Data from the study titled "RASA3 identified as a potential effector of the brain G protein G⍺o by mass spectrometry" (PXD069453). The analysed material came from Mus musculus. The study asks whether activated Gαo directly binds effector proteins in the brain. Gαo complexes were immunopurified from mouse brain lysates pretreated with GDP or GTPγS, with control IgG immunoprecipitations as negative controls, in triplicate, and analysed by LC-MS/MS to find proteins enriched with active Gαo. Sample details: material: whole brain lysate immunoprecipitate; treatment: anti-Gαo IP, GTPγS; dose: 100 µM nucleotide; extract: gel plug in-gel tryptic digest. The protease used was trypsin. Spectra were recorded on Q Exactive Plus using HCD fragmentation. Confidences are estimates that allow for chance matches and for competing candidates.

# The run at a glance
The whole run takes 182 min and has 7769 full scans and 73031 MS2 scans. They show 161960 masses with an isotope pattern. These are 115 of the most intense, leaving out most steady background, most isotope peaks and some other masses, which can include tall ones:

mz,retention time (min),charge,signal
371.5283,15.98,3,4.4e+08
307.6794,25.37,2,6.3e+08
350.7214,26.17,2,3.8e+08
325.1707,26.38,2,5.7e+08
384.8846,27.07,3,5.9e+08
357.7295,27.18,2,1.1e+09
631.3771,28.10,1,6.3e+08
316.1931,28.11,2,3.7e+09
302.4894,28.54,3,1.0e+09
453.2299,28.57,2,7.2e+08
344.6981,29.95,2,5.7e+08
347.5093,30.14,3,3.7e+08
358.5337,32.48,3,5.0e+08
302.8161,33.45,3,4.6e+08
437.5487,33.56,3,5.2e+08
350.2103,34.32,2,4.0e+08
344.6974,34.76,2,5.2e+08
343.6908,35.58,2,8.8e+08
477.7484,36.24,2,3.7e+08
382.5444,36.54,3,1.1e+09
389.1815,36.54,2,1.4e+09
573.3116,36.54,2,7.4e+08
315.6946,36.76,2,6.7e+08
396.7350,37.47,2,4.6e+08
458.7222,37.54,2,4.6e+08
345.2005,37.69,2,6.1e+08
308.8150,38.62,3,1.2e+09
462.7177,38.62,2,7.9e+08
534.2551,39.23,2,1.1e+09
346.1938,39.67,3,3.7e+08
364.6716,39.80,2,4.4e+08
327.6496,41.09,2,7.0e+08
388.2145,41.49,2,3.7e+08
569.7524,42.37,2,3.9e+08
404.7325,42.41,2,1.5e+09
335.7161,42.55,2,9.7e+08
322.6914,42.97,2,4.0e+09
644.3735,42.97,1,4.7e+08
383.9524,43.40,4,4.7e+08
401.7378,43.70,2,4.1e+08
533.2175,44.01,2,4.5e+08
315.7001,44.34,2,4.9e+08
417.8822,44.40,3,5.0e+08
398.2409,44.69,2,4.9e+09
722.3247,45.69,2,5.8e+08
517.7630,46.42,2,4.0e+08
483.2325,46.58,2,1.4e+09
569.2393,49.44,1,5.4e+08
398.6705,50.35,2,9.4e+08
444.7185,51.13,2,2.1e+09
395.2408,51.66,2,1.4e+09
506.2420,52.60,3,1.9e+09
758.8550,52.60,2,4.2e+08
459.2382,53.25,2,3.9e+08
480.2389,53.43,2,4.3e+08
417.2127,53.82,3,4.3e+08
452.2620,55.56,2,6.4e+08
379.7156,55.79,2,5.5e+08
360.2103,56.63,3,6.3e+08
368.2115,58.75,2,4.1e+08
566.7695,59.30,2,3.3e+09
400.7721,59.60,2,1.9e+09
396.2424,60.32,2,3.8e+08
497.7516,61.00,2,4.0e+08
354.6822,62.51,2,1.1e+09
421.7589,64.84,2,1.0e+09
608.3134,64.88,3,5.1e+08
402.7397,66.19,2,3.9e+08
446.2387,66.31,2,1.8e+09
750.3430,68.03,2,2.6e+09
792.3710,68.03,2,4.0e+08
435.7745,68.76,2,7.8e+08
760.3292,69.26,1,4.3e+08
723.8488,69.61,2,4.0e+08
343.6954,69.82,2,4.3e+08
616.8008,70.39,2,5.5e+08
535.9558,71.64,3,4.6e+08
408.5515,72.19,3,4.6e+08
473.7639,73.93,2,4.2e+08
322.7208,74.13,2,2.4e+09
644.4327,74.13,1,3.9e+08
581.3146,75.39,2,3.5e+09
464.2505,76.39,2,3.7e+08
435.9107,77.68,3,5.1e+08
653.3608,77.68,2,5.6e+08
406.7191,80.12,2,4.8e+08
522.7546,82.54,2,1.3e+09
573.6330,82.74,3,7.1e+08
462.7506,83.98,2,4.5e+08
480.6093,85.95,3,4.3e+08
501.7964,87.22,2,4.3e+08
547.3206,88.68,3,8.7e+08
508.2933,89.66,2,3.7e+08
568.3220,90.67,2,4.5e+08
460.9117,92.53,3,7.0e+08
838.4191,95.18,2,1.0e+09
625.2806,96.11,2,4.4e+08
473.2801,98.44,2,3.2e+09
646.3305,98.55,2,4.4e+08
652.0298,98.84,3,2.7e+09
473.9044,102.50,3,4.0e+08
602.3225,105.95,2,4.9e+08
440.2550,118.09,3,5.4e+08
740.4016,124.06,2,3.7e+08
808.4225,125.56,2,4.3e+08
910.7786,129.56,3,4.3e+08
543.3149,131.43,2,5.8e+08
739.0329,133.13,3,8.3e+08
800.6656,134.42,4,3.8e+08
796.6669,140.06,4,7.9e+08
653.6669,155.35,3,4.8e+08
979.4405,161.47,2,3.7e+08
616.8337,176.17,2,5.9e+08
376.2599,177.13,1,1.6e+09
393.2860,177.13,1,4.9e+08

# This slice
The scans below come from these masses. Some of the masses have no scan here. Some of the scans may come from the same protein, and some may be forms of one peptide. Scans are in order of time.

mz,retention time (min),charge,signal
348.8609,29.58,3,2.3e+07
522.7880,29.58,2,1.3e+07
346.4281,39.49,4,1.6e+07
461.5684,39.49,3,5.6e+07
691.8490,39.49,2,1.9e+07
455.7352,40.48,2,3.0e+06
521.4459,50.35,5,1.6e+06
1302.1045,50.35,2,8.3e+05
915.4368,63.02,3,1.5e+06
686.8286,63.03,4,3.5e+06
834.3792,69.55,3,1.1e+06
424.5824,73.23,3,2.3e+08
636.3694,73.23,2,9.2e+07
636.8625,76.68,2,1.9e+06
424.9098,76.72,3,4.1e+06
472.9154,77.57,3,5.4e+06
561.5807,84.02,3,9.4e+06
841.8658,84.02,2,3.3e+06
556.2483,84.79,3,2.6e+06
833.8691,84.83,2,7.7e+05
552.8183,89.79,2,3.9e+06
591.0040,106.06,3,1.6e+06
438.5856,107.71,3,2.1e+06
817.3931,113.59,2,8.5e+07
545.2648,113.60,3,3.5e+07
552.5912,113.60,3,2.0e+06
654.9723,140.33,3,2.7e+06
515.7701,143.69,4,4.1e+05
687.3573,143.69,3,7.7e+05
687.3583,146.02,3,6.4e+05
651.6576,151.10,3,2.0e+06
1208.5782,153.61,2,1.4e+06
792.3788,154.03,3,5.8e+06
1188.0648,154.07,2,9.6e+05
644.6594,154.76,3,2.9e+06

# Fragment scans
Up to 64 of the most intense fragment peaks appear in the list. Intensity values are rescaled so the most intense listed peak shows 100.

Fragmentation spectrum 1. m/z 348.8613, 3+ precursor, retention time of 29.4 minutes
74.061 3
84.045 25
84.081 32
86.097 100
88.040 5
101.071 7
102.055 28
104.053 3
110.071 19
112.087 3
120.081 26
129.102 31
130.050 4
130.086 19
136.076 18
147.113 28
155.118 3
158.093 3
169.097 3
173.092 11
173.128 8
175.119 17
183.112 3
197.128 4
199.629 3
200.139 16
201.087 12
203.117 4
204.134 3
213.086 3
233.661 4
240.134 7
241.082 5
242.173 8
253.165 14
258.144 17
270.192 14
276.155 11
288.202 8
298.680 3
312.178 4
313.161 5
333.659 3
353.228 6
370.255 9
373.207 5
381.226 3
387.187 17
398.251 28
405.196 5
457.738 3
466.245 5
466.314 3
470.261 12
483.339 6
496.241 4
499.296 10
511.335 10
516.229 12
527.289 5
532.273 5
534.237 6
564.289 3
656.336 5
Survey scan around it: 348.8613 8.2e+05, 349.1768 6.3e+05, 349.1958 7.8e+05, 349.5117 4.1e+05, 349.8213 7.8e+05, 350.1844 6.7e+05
Sequences that fit:
- IRQLEEEK [0.98]
Source protein: Myosin-10 (Myh10, Q61879) (or a close relative)
Ions assigned: 147.113: y1 | 74.061: y1^2 | 276.155: y2 | 405.196: y3 | 534.237: y4 | 466.245: y7^2 | 270.192: b2 | 398.251: b3 | 199.629: b3^2 | 511.335: b4 | 129.102: y1-H2O | 130.086: y1-NH3 | 258.144: y2-H2O | 387.187: y3-H2O | 516.229: y4-H2O | 253.165: b2-NH3 | 381.226: b3-NH3 | 312.178: b5-NH3^2 | 370.255: a3 | 483.339: a4 | 527.289: RQLE internal | 84.045: imm. E-H2O | 84.081: imm. K-NH3 | 86.097: imm. L/I | 101.071: imm. Q | 102.055: imm. E | 112.087: imm. R-NH3

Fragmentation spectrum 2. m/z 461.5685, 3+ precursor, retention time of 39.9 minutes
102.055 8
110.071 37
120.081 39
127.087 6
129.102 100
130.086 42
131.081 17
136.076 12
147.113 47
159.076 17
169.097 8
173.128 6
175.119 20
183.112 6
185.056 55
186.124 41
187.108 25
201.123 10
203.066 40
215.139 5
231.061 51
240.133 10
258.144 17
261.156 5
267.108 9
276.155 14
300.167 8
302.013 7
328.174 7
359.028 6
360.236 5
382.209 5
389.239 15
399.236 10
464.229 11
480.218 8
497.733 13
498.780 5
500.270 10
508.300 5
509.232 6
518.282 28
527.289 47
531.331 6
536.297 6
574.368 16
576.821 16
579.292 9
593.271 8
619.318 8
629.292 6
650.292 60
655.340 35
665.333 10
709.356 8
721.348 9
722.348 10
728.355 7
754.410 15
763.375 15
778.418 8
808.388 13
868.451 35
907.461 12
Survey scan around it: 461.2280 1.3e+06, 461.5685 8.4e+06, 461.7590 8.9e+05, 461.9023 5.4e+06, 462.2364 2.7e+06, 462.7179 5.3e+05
Sequences that fit:
- DDVGKNVHELEK [0.99]
Source protein: Myosin-10 (Myh10, Q61879) (or a close relative)
Ions assigned: 147.113: y1 | 276.155: y2 | 389.239: y3 | 518.282: y4 | 655.340: y5 | 328.174: y5^2 | 754.410: y6 | 868.451: y7 | 498.780: y8^2 | 527.289: y9^2 | 576.821: y10^2 | 231.061: b2 | 629.292: b6 | 728.355: b7 | 497.733: b9^2 | 129.102: y1-H2O | 130.086: y1-NH3 | 258.144: y2-H2O | 500.270: y4-H2O | 203.066: a2 | 186.124: GK internal | 267.108: HE internal | 300.167: GKN internal | 399.236: VGKN internal | 480.218: NVHE internal | 509.232: HELE internal | 102.055: imm. E | 110.071: imm. H
Further peaks fit a co-eluting peptide: SAIGEGMTR, 2+, precursor 461.23. Ions: 159.076: b2 | 175.119: y1 | 464.229: y4 | 593.271: y5 | 650.292: y6 | 763.375: y7

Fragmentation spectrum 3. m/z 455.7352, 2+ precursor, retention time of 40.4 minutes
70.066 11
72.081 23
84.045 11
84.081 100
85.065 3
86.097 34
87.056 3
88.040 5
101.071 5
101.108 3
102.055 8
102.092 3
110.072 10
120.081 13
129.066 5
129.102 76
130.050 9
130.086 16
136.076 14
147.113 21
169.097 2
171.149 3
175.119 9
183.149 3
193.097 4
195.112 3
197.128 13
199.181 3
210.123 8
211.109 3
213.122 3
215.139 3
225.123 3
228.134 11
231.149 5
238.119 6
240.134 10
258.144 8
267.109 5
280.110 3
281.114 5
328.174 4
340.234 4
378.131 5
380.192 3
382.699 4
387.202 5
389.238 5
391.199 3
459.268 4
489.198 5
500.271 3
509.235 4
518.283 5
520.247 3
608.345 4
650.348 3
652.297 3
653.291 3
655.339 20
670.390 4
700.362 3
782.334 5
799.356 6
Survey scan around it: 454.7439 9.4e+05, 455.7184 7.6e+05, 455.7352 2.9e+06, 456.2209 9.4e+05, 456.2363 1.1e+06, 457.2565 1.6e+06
Against scan 2, this peptide measures about 472.23 Da lighter. The peaks in common include that scan's y1, y3, y4, y5 and y5^2.
Sequences that fit:
- [+42.0106]-NVHELEK [0.80]
- something else [0.20]
Source protein: Myosin-10 (Myh10, Q61879) (or a close relative), if the peptide is right
Ions assigned: 147.113: y1 | 389.238: y3 | 518.283: y4 | 655.339: y5 | 328.174: y5^2 | 129.102: y1-H2O | 130.086: y1-NH3 | 258.144: y2-H2O | 500.271: y4-H2O | 238.119: b2-H2O | 129.066: a1 | 228.134: a2 | 380.192: HEL internal | 509.235: HELE internal | 72.081: imm. V | 84.045: imm. E-H2O | 84.081: imm. K-NH3 | 86.097: imm. L/I | 87.056: imm. N | 101.108: imm. K | 102.055: imm. E | 110.072: imm. H

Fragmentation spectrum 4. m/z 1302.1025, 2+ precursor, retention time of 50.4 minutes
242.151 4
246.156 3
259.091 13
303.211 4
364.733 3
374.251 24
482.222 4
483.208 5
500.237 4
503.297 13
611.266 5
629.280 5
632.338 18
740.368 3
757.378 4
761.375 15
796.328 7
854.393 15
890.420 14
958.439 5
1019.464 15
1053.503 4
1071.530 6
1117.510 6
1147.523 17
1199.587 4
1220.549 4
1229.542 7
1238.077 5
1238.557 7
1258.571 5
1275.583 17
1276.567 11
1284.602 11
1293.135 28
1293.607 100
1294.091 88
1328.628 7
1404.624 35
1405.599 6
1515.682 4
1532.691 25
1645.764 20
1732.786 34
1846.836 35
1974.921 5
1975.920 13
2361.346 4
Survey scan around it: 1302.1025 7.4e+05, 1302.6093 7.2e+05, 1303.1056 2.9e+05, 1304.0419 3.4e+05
Sequences that fit:
- QLEEEKNSLQEQQEEEEEARK [0.99]
Source protein: Myosin-10 (Myh10, Q61879)
Ions assigned: 303.211: y2 | 374.251: y3 | 503.297: y4 | 632.338: y5 | 761.375: y6 | 890.420: y7 | 1019.464: y8 | 1147.523: y9 | 1275.583: y10 | 1404.624: y11 | 1532.691: y12 | 1645.764: y13 | 1732.786: y14 | 1846.836: y15 | 1974.921: y16 | 1238.077: y20^2 | 242.151: b2 | 500.237: b4 | 629.280: b5 | 757.378: b6 | 958.439: b8 | 1071.530: b9 | 1199.587: b10 | 1328.628: b11 | 1258.571: y10-NH3 | 1515.682: y12-NH3 | 1229.542: y20-NH3^2 | 482.222: b4-H2O | 483.208: b4-NH3 | 611.266: b5-H2O | 854.393: b7-NH3 | 1053.503: b9-H2O | 1220.549: b20-NH3^2 | 1293.607: parent-NH3^2 | 259.091: EE internal

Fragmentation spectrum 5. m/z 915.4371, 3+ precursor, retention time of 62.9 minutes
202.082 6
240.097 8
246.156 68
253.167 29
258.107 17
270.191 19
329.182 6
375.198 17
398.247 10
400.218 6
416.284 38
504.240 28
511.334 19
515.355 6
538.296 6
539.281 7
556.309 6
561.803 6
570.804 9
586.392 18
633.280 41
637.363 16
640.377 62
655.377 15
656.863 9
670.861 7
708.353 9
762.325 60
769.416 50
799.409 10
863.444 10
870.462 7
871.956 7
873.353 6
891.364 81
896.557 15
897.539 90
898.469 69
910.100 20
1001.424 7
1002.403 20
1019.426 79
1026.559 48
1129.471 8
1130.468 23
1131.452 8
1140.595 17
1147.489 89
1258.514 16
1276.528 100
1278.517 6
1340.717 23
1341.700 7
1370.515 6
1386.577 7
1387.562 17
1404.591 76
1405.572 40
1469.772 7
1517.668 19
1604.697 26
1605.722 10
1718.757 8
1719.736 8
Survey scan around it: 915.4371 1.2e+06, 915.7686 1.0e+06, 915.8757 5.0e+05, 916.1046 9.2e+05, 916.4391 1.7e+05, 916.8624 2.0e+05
Compared with scan 1, the neutral mass is about 1699.73 Da heavier. Shared peaks include scan 1's b2, b3 and b4.
Sequences that fit:
- IRQLEEEKNSLQEQQEEEEEAR [0.99]
Source protein: Myosin-10 (Myh10, Q61879)
Ions assigned: 246.156: y2 | 375.198: y3 | 504.240: y4 | 633.280: y5 | 762.325: y6 | 891.364: y7 | 1019.426: y8 | 1147.489: y9 | 1276.528: y10 | 1404.591: y11 | 1517.668: y12 | 1604.697: y13 | 1718.757: y14 | 270.191: b2 | 398.247: b3 | 511.334: b4 | 640.377: b5 | 769.416: b6 | 898.469: b7 | 1026.559: b8 | 1140.595: b9 | 570.804: b9^2 | 1340.717: b11 | 670.861: b11^2 | 799.409: b13^2 | 863.444: b14^2 | 873.353: y7-H2O | 1001.424: y8-H2O | 1002.403: y8-NH3 | 1129.471: y9-H2O | 1130.468: y9-NH3 | 1258.514: y10-H2O | 1386.577: y11-H2O | 1387.562: y11-NH3 | 253.167: b2-NH3 | 561.803: b9-H2O^2 | 870.462: a7 | 202.082: NS internal | 240.097: QE-H2O internal | 258.107: QE internal | 329.182: SLQ internal

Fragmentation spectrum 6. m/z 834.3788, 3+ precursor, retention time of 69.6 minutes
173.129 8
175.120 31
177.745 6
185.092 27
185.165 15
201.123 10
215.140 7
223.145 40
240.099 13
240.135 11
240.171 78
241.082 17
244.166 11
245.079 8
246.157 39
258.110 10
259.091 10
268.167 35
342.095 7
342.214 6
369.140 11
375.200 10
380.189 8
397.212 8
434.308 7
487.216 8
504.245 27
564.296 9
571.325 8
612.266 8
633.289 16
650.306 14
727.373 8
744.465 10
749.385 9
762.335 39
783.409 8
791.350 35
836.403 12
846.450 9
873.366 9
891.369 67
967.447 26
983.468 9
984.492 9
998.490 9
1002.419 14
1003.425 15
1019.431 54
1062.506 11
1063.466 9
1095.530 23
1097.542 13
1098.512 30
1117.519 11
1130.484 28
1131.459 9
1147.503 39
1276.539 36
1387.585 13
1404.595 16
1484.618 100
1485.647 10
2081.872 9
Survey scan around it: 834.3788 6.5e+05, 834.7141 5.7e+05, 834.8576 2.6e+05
Against scan 5, the neutral mass is about 243.17 Da lighter. Recurring here: that scan's y4, y5, y6, y7, y8, y9, y10 and y11. Shifted by that mass: that scan's b4 to 268.167 (b2 here), b5 to 397.212 (b3 here), b11 to 1097.542 (b9 here).
Sequences that fit:
- [+26.0157]-QLEEEKNSLQEQQEEEEEAR [0.85]
- something else [0.15]
Source protein: Myosin-10 (Myh10, Q61879)
Ions assigned: 175.120: y1 | 246.157: y2 | 375.200: y3 | 504.245: y4 | 633.289: y5 | 762.335: y6 | 891.369: y7 | 1019.431: y8 | 1147.503: y9 | 1276.539: y10 | 1404.595: y11 | 268.167: b2 | 397.212: b3 | 1097.542: b9 | 487.216: y4-NH3 | 873.366: y7-H2O | 1002.419: y8-NH3 | 1130.484: y9-NH3 | 1387.585: y11-NH3 | 380.189: b3-NH3 | 967.447: b8-NH3 | 240.171: a2 | 173.129: SL-CO internal | 201.123: SL internal | 240.099: QE-H2O internal | 258.110: QE internal | 1003.425: y8-NH3 M+1

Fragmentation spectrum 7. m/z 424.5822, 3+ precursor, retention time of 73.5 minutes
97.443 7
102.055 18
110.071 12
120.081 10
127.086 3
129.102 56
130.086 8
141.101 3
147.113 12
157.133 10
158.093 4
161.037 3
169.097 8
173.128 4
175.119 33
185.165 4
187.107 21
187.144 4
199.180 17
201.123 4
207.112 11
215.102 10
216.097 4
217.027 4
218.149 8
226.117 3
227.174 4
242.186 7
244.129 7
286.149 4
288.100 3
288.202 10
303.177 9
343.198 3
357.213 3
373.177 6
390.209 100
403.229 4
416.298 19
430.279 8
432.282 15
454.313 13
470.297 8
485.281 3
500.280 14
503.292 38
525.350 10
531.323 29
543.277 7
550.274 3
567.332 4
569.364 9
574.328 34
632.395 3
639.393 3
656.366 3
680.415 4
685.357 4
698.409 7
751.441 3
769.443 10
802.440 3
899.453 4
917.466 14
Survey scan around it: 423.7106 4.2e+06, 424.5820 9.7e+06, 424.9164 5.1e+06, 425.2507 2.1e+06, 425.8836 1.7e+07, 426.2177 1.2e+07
Sequences that fit:
- LLKDVEALSQR [0.99]
Source protein: Myosin-10 (Myh10, Q61879)
Ions assigned: 175.119: y1 | 303.177: y2 | 390.209: y3 | 503.292: y4 | 574.328: y5 | 802.440: y7 | 917.466: y8 | 227.174: b2 | 470.297: b4 | 569.364: b5 | 698.409: b6 | 769.443: b7 | 485.281: b9^2 | 158.093: y1-NH3 | 286.149: y2-NH3 | 685.357: y6-H2O | 899.453: y8-H2O | 199.180: a2 | 173.128: LS-CO internal | 187.107: DV-CO internal | 201.123: LS internal | 215.102: DV internal | 216.097: SQ internal | 242.186: LK internal | 244.129: KD internal | 343.198: KDV internal | 357.213: LKD internal | 102.055: imm. E

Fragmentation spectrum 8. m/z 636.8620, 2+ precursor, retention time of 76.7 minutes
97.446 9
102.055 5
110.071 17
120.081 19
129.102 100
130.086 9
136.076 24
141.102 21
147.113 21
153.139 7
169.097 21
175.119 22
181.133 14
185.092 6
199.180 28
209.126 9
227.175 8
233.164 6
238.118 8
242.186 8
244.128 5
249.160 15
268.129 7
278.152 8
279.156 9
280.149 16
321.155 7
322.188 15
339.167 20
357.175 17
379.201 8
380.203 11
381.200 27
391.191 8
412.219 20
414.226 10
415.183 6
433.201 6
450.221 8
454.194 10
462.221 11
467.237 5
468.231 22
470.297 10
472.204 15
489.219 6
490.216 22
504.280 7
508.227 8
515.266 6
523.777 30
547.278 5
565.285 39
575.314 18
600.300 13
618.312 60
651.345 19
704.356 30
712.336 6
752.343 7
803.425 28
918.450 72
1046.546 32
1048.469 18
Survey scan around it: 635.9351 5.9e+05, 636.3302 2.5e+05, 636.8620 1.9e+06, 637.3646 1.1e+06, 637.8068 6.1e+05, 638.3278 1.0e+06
Against scan 7, the neutral mass is about 0.98 Da heavier. Shared peaks include that scan's b2, b4 and y1. Shifted by that mass: scan 7's y3 to 391.191, y4 to 504.280, y5 to 575.314, y7 to 803.425, y8 to 918.450.
Sequences that fit:
- LLKDVEALSQ[+0.9840]R [0.98]
Source protein: Myosin-10 (Myh10, Q61879)
Ions assigned: 175.119: y1 | 391.191: y3 | 504.280: y4 | 575.314: y5 | 704.356: y6 | 803.425: y7 | 918.450: y8 | 1046.546: y9 | 523.777: y9^2 | 227.175: b2 | 470.297: b4 | 279.156: y5-H2O^2 | 515.266: y9-NH3^2 | 199.180: a2 | 415.183: DVEA internal | 102.055: imm. E

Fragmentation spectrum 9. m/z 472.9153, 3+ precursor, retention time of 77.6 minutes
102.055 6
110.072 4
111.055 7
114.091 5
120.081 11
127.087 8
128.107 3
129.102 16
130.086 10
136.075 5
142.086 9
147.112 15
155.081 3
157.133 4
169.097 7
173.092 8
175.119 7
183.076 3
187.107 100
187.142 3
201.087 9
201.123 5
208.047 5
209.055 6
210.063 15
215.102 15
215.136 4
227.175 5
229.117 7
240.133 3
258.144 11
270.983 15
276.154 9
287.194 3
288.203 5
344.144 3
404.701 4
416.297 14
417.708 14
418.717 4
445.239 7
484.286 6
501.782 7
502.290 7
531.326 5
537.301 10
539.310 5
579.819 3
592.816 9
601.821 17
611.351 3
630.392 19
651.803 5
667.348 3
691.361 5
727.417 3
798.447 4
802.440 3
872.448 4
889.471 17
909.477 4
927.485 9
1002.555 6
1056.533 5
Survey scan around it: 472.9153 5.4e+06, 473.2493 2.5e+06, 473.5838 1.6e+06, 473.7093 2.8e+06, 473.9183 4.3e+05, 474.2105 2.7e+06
Sequences that fit:
- DVEALSQRLEEK [0.99]
Source protein: Myosin-10 (Myh10, Q61879)
Ions assigned: 147.112: y1 | 276.154: y2 | 802.440: y6 | 889.471: y7 | 445.239: y7^2 | 1002.555: y8 | 501.782: y8^2 | 537.301: y9^2 | 601.821: y10^2 | 215.102: b2 | 344.144: b3 | 129.102: y1-H2O | 130.086: y1-NH3 | 258.144: y2-H2O | 872.448: y7-NH3 | 592.816: y10-H2O^2 | 187.107: a2 | 173.092: EA-CO internal | 183.076: EA-H2O internal | 201.087: EA internal | 201.123: LS internal | 229.117: VE internal | 102.055: imm. E

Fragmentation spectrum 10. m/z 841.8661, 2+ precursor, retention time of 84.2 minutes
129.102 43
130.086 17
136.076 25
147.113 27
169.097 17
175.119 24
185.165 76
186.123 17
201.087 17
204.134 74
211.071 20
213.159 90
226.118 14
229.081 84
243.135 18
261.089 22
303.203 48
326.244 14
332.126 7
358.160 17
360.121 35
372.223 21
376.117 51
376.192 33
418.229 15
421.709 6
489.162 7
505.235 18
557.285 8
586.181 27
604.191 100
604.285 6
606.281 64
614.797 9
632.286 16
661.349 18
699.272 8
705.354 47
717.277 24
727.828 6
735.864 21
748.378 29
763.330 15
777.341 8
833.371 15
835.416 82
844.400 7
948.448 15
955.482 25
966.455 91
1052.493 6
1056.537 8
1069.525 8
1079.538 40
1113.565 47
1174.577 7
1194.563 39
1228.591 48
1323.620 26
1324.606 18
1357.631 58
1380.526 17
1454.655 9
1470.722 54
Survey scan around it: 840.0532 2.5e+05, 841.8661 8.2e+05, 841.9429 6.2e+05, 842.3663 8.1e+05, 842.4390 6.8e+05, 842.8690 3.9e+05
Sequences that fit:
- [+42.0106]-ADMEDLMSSKDDVGK [0.85]
- something else [0.15]
Source protein: Myosin-10 (Myh10, Q61879)
Ions assigned: 147.113: y1 | 204.134: y2 | 303.203: y3 | 418.229: y4 | 661.349: y6 | 748.378: y7 | 835.416: y8 | 966.455: y9 | 1079.538: y10 | 1194.563: y11 | 1454.655: y13 | 727.828: y13^2 | 229.081: b2 | 360.121: b3 | 489.162: b4 | 604.191: b5 | 717.277: b6 | 1380.526: b12 | 129.102: y1-H2O | 130.086: y1-NH3 | 186.123: y2-H2O | 948.448: y9-H2O | 211.071: b2-H2O | 586.181: b5-H2O | 201.087: a2 | 332.126: a3 | 261.089: ME internal | 358.160: EDL internal | 376.117: DME internal

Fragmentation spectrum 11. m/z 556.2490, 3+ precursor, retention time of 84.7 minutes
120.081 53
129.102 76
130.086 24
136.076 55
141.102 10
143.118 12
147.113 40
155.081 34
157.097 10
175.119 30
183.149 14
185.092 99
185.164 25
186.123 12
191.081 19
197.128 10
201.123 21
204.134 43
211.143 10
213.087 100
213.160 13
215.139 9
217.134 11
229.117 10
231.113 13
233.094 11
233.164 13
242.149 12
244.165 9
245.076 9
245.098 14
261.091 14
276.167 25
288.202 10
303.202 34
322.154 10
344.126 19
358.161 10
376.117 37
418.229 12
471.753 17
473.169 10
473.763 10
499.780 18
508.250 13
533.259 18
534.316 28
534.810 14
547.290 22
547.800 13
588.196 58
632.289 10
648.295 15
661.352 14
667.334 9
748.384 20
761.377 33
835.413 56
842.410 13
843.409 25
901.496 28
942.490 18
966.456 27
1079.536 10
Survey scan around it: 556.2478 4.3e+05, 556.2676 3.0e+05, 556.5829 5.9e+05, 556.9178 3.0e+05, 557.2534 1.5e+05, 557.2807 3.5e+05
Against scan 10, the neutral mass is about 15.99 Da lighter. The peaks in common include scan 10's y2, y3, y4, y6, y7, y8, y9 and y10. Shifted by that mass: scan 10's b2 to 213.087, b3 to 344.126, b4 to 473.169, b5 to 588.196.
Sequences that fit:
- [+26.0157]-ADMEDLMSSKDDVGK [0.90]
Source protein: Myosin-10 (Myh10, Q61879)
Ions assigned: 147.113: y1 | 204.134: y2 | 303.202: y3 | 418.229: y4 | 533.259: y5 | 661.352: y6 | 748.384: y7 | 835.413: y8 | 966.456: y9 | 1079.536: y10 | 213.087: b2 | 344.126: b3 | 473.169: b4 | 588.196: b5 | 129.102: y1-H2O | 130.086: y1-NH3 | 186.123: y2-H2O | 185.092: a2 | 358.161: EDL internal | 376.117: DME internal

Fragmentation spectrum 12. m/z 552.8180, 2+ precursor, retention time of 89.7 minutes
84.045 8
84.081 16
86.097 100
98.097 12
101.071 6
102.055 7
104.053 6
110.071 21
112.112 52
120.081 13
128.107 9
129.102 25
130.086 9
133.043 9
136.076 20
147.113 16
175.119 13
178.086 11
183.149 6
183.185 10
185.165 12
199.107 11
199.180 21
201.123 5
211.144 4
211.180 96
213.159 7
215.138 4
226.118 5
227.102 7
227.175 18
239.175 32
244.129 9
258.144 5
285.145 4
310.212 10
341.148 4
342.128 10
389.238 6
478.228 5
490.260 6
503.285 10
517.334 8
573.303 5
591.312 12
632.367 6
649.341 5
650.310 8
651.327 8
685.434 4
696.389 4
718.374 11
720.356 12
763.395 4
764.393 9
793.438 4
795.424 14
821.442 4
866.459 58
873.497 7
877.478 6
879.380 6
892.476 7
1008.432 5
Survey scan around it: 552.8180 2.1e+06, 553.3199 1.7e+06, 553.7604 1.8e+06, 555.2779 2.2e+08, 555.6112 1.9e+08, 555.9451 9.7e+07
Sequences that fit:
- [+26.0157]-VLAYDKLEK [0.55]
- something else [0.45]
Source protein: Myosin-10 (Myh10, Q61879), if the peptide is right
Ions assigned: 147.113: y1 | 389.238: y3 | 517.334: y4 | 795.424: y6 | 866.459: y7 | 239.175: b2 | 310.212: b3 | 129.102: y1-H2O | 130.086: y1-NH3 | 258.144: y2-H2O | 98.097: a1 | 211.180: a2 | 244.129: DK internal | 478.228: AYDK internal | 84.045: imm. E-H2O | 84.081: imm. K-NH3 | 86.097: imm. L/I | 102.055: imm. E | 136.076: imm. Y

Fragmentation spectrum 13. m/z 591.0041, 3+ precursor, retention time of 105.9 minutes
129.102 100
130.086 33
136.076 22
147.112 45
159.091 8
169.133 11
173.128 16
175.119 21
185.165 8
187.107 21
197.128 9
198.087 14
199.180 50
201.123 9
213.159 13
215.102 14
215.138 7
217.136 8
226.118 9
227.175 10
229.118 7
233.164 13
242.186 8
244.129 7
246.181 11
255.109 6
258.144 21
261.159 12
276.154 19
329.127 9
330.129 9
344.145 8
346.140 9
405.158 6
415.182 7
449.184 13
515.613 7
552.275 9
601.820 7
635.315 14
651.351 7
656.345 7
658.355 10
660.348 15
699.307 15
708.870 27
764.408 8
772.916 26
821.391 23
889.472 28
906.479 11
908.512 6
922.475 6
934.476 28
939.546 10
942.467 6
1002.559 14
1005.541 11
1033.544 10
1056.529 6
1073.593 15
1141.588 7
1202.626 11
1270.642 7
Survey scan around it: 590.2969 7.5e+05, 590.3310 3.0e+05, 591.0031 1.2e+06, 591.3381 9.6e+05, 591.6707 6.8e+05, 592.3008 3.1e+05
Relative to scan 9, the neutral mass is about 354.27 Da heavier. The peaks in common include that scan's y1, y2, y7, y8 and y10^2.
Sequences that fit:
- LLKDVEALSQRLEEK [0.99]
Source protein: Myosin-10 (Myh10, Q61879)
Ions assigned: 147.112: y1 | 276.154: y2 | 889.472: y7 | 1002.559: y8 | 1073.593: y9 | 1202.626: y10 | 601.820: y10^2 | 651.351: y11^2 | 708.870: y12^2 | 772.916: y13^2 | 515.613: y13^3 | 227.175: b2 | 129.102: y1-H2O | 130.086: y1-NH3 | 258.144: y2-H2O | 764.408: y13-NH3^2 | 169.133: b3-H2O^2 | 199.180: a2 | 344.145: DVE internal | 415.182: DVEA internal

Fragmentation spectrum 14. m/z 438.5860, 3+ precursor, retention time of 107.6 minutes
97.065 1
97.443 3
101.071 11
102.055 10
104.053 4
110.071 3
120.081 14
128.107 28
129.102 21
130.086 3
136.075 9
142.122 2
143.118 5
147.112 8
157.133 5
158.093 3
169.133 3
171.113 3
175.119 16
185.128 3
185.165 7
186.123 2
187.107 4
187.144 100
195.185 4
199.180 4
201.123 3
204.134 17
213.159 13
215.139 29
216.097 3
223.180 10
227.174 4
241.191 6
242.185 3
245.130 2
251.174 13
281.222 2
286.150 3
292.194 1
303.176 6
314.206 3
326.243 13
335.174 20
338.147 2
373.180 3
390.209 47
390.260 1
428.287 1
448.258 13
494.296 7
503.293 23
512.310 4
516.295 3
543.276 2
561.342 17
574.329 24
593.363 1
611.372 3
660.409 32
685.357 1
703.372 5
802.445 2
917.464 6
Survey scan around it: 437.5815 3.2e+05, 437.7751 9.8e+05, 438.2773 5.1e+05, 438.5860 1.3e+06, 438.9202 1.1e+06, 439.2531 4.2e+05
Relative to scan 7, the neutral mass is about 42.01 Da heavier. The peaks in common include that scan's y1, y2, y3, y4, y5, y7 and y8. Moved by the same mass: scan 7's b4 to 512.310, b5 to 611.372.
Sequences that fit:
- [+42.0106]-LLKDVEALSQR [0.65]
- LLK[+42.0106]DVEALSQR [0.25]
The peaks do not settle the modification site.
Source protein: Myosin-10 (Myh10, Q61879)
Ions assigned, taking the likeliest candidate: 175.119: y1 | 303.176: y2 | 390.209: y3 | 503.293: y4 | 574.329: y5 | 703.372: y6 | 802.445: y7 | 917.464: y8 | 512.310: b4 | 611.372: b5 | 158.093: y1-NH3 | 286.150: y2-NH3 | 373.180: y3-NH3 | 685.357: y6-H2O | 251.174: b2-H2O | 494.296: b4-H2O | 593.363: b5-H2O | 128.107: a1 | 241.191: a2 | 101.071: imm. Q | 102.055: imm. E

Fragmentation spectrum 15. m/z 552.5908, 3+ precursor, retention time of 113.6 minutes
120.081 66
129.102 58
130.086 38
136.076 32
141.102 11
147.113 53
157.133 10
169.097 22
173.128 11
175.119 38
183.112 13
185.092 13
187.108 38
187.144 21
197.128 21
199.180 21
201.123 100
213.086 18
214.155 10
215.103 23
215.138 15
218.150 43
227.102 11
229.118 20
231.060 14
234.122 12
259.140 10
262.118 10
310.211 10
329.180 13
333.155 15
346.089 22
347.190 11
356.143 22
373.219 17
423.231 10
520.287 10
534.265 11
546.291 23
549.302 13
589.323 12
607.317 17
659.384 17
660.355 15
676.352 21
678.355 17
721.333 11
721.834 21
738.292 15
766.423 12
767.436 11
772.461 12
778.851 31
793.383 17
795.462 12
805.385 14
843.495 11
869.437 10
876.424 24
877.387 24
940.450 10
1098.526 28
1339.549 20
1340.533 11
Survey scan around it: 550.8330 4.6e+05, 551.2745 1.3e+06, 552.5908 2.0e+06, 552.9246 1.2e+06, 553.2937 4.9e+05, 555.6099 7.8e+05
Sequences that fit:
- VDDDLGTIESLEEAK + a sodium ion in place of a proton (+21.982 Da) (site open) [0.90]
Source protein: Myosin-10 (Myh10, Q61879)
Ions assigned: 147.113: y1 | 218.150: y2 | 347.190: y3 | 589.323: y5 | 676.352: y6 | 940.450: y8 | 1098.526: y10 | 721.333: y13^2 | 778.851: y14^2 | 215.103: b2 | 129.102: y1-H2O | 130.086: y1-NH3 | 201.123: y2-NH3 | 329.180: y3-H2O | 187.108: a2 | 346.089: DDD internal

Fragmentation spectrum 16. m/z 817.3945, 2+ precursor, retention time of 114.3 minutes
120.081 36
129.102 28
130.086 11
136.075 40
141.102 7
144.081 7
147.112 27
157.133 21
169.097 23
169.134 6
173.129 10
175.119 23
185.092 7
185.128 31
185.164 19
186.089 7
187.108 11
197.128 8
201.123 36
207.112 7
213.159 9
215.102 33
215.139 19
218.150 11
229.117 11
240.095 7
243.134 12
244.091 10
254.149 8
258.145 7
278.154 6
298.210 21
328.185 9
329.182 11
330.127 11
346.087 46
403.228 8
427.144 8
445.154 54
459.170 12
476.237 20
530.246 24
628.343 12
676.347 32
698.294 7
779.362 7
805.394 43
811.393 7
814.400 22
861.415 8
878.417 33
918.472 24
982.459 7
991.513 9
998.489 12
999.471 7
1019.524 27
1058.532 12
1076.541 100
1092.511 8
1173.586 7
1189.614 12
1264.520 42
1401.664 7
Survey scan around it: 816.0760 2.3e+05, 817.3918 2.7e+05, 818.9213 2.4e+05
Compared with scan 15, this peptide measures about 21.98 Da lighter. The peaks in common include that scan's b2, y1, y2 and y6. Moved by the same mass: that scan's y8 to 918.472, y10 to 1076.541.
Sequences that fit:
- VDDDLGTIESLEEAK [0.99]
Source protein: Myosin-10 (Myh10, Q61879)
Ions assigned: 147.112: y1 | 218.150: y2 | 476.237: y4 | 676.347: y6 | 805.394: y7 | 918.472: y8 | 1019.524: y9 | 1076.541: y10 | 1189.614: y11 | 215.102: b2 | 330.127: b3 | 445.154: b4 | 129.102: y1-H2O | 130.086: y1-NH3 | 201.123: y2-NH3 | 329.182: y3-H2O | 1058.532: y10-H2O | 1401.664: y13-H2O | 427.144: b4-H2O | 698.294: b7-H2O | 187.108: a2 | 197.128: TI-H2O internal | 215.139: TI internal | 229.117: DL internal | 243.134: IE internal | 346.087: DDD internal | 459.170: DDDL internal

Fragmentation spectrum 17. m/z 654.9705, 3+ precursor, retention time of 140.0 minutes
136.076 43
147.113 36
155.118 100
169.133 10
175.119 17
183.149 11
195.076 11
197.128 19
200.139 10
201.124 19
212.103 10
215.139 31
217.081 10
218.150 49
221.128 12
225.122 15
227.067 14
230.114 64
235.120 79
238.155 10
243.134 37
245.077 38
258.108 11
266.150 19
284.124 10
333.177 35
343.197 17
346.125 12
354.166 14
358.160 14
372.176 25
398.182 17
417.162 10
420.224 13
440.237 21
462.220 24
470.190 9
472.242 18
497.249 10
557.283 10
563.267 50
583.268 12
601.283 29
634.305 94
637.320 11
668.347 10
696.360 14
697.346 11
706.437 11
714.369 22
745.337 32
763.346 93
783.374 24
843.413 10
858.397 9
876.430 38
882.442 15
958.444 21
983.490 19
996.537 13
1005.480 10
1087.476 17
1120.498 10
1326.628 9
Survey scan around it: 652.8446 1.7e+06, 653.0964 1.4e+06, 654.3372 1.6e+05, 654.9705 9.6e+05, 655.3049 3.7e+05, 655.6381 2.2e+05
Sequences that fit:
- TQLEELEDELQ[+0.9840]ATEDAK [0.99]
Source protein: Myosin-10 (Myh10, Q61879) (or a close relative)
Ions assigned: 147.113: y1 | 218.150: y2 | 333.177: y3 | 462.220: y4 | 563.267: y5 | 634.305: y6 | 763.346: y7 | 876.430: y8 | 1005.480: y9 | 1120.498: y10 | 230.114: b2 | 343.197: b3 | 472.242: b4 | 601.283: b5 | 714.369: b6 | 843.413: b7 | 958.444: b8 | 1087.476: b9 | 200.139: y2-H2O | 201.124: y2-NH3 | 745.337: y7-H2O | 858.397: y15-H2O^2 | 212.103: b2-H2O | 583.268: b5-H2O | 696.360: b6-H2O | 697.346: b6-NH3 | 215.139: LE-CO internal | 217.081: ED-CO internal | 225.122: LE-H2O internal | 227.067: ED-H2O internal | 243.134: LE internal | 245.077: ED internal | 346.125: TED internal | 354.166: LEE-H2O internal | 358.160: LED internal | 372.176: LEE internal | 417.162: ATED internal

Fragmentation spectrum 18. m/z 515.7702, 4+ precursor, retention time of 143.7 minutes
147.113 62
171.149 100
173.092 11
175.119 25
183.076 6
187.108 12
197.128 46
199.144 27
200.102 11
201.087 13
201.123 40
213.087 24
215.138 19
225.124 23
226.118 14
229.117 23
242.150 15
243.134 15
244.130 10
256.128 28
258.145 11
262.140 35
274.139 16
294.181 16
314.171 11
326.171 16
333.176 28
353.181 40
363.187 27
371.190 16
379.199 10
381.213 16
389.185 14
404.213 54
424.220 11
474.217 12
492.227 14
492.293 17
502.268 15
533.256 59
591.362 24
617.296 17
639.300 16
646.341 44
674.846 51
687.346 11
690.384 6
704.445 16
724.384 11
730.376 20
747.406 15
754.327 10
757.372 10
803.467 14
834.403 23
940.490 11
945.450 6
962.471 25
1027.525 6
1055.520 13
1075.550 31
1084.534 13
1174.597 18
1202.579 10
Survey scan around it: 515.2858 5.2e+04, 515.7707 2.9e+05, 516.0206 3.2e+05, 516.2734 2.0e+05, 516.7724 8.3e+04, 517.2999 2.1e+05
Sequences that fit:
- KMEIDLKDLEAQIEAAN[+0.9840]K [0.99]
Source protein: Myosin-10 (Myh10, Q61879)
Ions assigned: 147.113: y1 | 262.140: y2 | 333.176: y3 | 404.213: y4 | 533.256: y5 | 646.341: y6 | 1202.579: y11 | 389.185: b3 | 502.268: b4 | 617.296: b5 | 730.376: b6 | 244.130: y2-H2O | 757.372: y7-NH3 | 314.171: LEA internal | 353.181: QIE-H2O internal | 371.190: QIE internal

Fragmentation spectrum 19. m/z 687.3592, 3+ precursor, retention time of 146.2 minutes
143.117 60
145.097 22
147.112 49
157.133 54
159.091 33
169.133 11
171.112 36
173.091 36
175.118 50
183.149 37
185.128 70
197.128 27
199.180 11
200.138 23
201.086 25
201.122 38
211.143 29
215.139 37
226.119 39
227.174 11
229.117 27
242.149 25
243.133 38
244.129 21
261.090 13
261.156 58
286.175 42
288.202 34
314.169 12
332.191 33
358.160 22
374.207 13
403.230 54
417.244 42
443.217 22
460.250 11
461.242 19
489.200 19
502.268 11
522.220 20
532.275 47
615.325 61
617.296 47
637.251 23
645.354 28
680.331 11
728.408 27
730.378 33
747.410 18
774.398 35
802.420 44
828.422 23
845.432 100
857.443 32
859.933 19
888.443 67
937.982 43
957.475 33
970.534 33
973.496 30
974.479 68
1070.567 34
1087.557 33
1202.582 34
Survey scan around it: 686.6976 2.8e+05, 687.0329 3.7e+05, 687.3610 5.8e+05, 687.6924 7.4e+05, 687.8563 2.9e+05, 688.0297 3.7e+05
The same neutral mass as scan 18, in a different charge state, but 3 min later. A modification may sit on another residue here, which would move the fragments between the two sites. Recurring here: that scan's b4, b5, b6, y1 and y11.
Sequences that fit:
- KMEIDLKDLEAQ[+0.9840]IEAANK [0.99]
Source protein: Myosin-10 (Myh10, Q61879)
Ions assigned: 147.112: y1 | 261.156: y2 | 332.191: y3 | 403.230: y4 | 532.275: y5 | 645.354: y6 | 774.398: y7 | 845.432: y8 | 974.479: y9 | 1087.557: y10 | 1202.582: y11 | 502.268: b4 | 617.296: b5 | 730.378: b6 | 973.496: b8 | 957.475: b17^2 | 244.129: y2-NH3 | 314.169: LEA internal | 358.160: EID internal | 489.200: MEID internal

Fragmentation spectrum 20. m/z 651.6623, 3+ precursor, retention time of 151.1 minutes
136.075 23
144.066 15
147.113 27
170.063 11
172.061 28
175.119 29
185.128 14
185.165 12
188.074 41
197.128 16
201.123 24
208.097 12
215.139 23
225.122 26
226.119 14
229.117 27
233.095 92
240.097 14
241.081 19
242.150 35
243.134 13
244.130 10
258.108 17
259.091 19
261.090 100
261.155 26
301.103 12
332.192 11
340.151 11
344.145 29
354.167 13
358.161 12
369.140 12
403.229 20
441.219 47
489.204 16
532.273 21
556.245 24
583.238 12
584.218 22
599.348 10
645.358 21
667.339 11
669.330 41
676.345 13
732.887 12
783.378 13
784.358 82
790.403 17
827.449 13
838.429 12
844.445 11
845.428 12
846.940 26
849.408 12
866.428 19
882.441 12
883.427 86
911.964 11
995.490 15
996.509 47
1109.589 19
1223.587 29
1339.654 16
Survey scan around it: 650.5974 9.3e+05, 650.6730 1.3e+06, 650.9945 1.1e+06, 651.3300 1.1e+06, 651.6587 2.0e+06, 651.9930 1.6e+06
Sequences that fit: none found

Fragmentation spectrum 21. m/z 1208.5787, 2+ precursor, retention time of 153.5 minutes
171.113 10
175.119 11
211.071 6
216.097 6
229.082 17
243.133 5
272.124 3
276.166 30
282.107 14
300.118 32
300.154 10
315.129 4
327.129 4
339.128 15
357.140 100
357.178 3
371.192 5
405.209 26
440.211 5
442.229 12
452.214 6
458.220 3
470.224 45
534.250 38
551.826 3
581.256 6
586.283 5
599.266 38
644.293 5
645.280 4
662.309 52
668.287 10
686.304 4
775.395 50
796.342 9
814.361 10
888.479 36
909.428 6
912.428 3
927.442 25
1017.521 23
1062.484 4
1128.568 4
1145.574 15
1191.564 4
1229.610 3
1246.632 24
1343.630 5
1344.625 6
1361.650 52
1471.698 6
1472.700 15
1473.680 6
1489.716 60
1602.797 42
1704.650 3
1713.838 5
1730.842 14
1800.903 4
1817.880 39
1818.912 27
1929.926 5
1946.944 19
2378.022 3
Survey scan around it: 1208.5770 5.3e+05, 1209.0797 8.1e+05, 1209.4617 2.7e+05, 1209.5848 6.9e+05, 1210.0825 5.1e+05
Sequences that fit:
- [+42.0106]-DAAGLESQLQDTQELLQEETR [0.75]
- something else [0.25]
Source protein: Myosin-10 (Myh10, Q61879), if the peptide is right
Ions assigned: 175.119: y1 | 276.166: y2 | 405.209: y3 | 534.250: y4 | 662.309: y5 | 775.395: y6 | 888.479: y7 | 1017.521: y8 | 1145.574: y9 | 1246.632: y10 | 1361.650: y11 | 1489.716: y12 | 1602.797: y13 | 1730.842: y14 | 1817.880: y15 | 1946.944: y16 | 229.082: b2 | 300.118: b3 | 357.140: b4 | 470.224: b5 | 599.266: b6 | 686.304: b7 | 814.361: b8 | 927.442: b9 | 644.293: y5-H2O | 645.280: y5-NH3 | 1229.610: y10-NH3 | 1343.630: y11-H2O | 1344.625: y11-NH3 | 1471.698: y12-H2O | 1472.700: y12-NH3 | 1713.838: y14-NH3 | 211.071: b2-H2O | 282.107: b3-H2O | 339.128: b4-H2O | 452.214: b5-H2O | 581.256: b6-H2O | 668.287: b7-H2O | 796.342: b8-H2O | 909.428: b9-H2O | 272.124: a3 | 442.229: a5 | 171.113: GL internal | 216.097: SQ internal | 243.133: LE internal | 300.154: GLE internal | 357.178: LQD internal | 371.192: QEL internal

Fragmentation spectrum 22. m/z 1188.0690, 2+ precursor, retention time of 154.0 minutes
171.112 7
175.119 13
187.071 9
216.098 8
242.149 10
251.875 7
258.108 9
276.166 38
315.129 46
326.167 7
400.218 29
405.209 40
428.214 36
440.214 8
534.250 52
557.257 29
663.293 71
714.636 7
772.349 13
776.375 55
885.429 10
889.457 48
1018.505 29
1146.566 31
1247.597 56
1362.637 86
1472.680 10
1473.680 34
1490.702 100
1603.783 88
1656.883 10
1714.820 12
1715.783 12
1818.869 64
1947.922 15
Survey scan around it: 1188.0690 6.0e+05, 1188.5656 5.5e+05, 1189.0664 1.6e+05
Sequences that fit:
- DAAGLESQLQDTQELLQ[+0.9840]EETR [0.99]
Source protein: Myosin-10 (Myh10, Q61879)
Ions assigned: 175.119: y1 | 276.166: y2 | 405.209: y3 | 534.250: y4 | 663.293: y5 | 776.375: y6 | 889.457: y7 | 1018.505: y8 | 1146.566: y9 | 1247.597: y10 | 1362.637: y11 | 1490.702: y12 | 1603.783: y13 | 1818.869: y15 | 1947.922: y16 | 187.071: b2 | 258.108: b3 | 315.129: b4 | 428.214: b5 | 557.257: b6 | 772.349: b8 | 885.429: b9 | 1472.680: y12-H2O | 1473.680: y12-NH3 | 1714.820: y14-NH3 | 400.218: a5 | 171.112: GL internal | 216.098: SQ internal | 242.149: QL internal

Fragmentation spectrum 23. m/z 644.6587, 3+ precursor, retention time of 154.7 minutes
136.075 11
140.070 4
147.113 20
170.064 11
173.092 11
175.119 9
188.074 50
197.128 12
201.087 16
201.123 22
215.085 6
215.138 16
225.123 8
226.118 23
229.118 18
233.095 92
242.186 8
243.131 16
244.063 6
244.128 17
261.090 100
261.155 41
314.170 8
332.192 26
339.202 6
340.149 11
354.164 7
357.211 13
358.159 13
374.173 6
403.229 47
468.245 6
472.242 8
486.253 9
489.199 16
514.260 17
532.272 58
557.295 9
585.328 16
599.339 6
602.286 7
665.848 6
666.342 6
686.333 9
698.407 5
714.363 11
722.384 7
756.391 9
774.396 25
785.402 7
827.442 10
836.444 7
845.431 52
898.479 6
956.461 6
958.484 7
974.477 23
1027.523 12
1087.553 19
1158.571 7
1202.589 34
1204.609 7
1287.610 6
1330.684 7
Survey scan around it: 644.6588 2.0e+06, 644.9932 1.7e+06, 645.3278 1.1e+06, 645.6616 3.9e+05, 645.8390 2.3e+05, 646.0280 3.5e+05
Relative to scan 18, the neutral mass is about 128.10 Da lighter. Recurring here: scan 18's y1 and y11. Shifted by that mass: scan 18's b3 to 261.090 (b2 here), b4 to 374.173 (b3 here), b5 to 489.199 (b4 here), b6 to 602.286 (b5 here).
Sequences that fit:
- MEIDLKDLEAQ[+0.9840]IEAANK [0.99]
Source protein: Myosin-10 (Myh10, Q61879)
Ions assigned: 147.113: y1 | 261.155: y2 | 332.192: y3 | 403.229: y4 | 532.272: y5 | 774.396: y7 | 845.431: y8 | 974.477: y9 | 1202.589: y11 | 1330.684: y12 | 665.848: y12^2 | 722.384: y13^2 | 836.444: y15^2 | 261.090: b2 | 374.173: b3 | 489.199: b4 | 602.286: b5 | 958.484: b8 | 1158.571: b10 | 1287.610: b11 | 244.128: y2-NH3 | 514.260: y5-H2O | 756.391: y7-H2O | 956.461: y9-H2O | 233.095: a2 | 173.092: EA-CO internal | 201.087: EA internal | 201.123: ID-CO internal | 215.138: EI-CO internal | 225.123: EI-H2O internal | 229.118: ID internal | 242.186: LK internal | 243.131: EI internal | 314.170: LEA internal | 340.149: EID-H2O internal | 357.211: DLK internal | 358.159: EID internal | 472.242: DLKD internal | 486.253: KDLE internal

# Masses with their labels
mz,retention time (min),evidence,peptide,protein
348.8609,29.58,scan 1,IRQLEEEK,Myh10 (or a close relative)
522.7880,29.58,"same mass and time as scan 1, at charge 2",IRQLEEEK,Myh10 (or a close relative)
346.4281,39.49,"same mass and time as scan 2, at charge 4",DDVGKNVHELEK,Myh10 (or a close relative)
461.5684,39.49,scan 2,DDVGKNVHELEK,Myh10 (or a close relative)
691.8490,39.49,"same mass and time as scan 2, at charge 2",DDVGKNVHELEK,Myh10 (or a close relative)
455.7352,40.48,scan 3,[+42.0106]-NVHELEK (uncertain),"Myh10 (or a close relative), if the peptide is right"
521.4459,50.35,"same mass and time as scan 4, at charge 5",QLEEEKNSLQEQQEEEEEARK,Myh10
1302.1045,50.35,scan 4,QLEEEKNSLQEQQEEEEEARK,Myh10
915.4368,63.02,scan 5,IRQLEEEKNSLQEQQEEEEEAR,Myh10
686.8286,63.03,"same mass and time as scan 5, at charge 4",IRQLEEEKNSLQEQQEEEEEAR,Myh10
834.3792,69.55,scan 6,[+26.0157]-QLEEEKNSLQEQQEEEEEAR,Myh10
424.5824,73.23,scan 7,LLKDVEALSQR,Myh10
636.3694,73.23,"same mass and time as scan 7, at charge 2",LLKDVEALSQR,Myh10
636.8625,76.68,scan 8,LLKDVEALSQ[+0.9840]R,Myh10
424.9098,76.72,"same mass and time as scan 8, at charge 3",LLKDVEALSQ[+0.9840]R,Myh10
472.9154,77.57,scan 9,DVEALSQRLEEK,Myh10
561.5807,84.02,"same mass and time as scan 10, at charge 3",[+42.0106]-ADMEDLMSSKDDVGK,Myh10
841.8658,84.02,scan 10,[+42.0106]-ADMEDLMSSKDDVGK,Myh10
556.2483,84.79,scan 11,[+26.0157]-ADMEDLMSSKDDVGK,Myh10
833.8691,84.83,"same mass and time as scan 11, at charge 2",[+26.0157]-ADMEDLMSSKDDVGK,Myh10
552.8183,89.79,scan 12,[+26.0157]-VLAYDKLEK (uncertain),"Myh10, if the peptide is right"
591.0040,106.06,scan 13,LLKDVEALSQRLEEK,Myh10
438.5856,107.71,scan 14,[+42.0106]-LLKDVEALSQR (site uncertain),Myh10
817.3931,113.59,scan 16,VDDDLGTIESLEEAK,Myh10
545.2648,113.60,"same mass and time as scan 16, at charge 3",VDDDLGTIESLEEAK,Myh10
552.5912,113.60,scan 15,"VDDDLGTIESLEEAK, carrying a sodium ion in place of a proton (+21.982 Da) at an undetermined site",Myh10
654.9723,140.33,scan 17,TQLEELEDELQ[+0.9840]ATEDAK,Myh10 (or a close relative)
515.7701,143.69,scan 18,KMEIDLKDLEAQIEAAN[+0.9840]K,Myh10
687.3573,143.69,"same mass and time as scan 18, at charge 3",KMEIDLKDLEAQIEAAN[+0.9840]K,Myh10
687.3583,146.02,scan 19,KMEIDLKDLEAQ[+0.9840]IEAANK,Myh10
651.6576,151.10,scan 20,unknown,-
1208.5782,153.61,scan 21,[+42.0106]-DAAGLESQLQDTQELLQEETR (uncertain),"Myh10, if the peptide is right"
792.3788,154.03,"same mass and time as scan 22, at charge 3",DAAGLESQLQDTQELLQ[+0.9840]EETR,Myh10
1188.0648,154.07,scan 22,DAAGLESQLQDTQELLQ[+0.9840]EETR,Myh10
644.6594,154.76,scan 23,MEIDLKDLEAQ[+0.9840]IEAANK,Myh10

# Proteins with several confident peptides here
- Scans 1, 2, 4, 5, 6, 7, 8, 9, 10, 11, 13, 14, 15, 16, 17, 18, 19, 22 and 23: 14 peptides of Myosin-10 (Myh10, Q61879). These scans cover residues 1309-1329, 1338-1360, 1380-1394, 1397-1411, 1511-1532, 1546-1562 and 1621-1638 of its 1976 residues. 3 of the peptides could also come from a close relative. Scans 3, 12 and 21 may belong here too.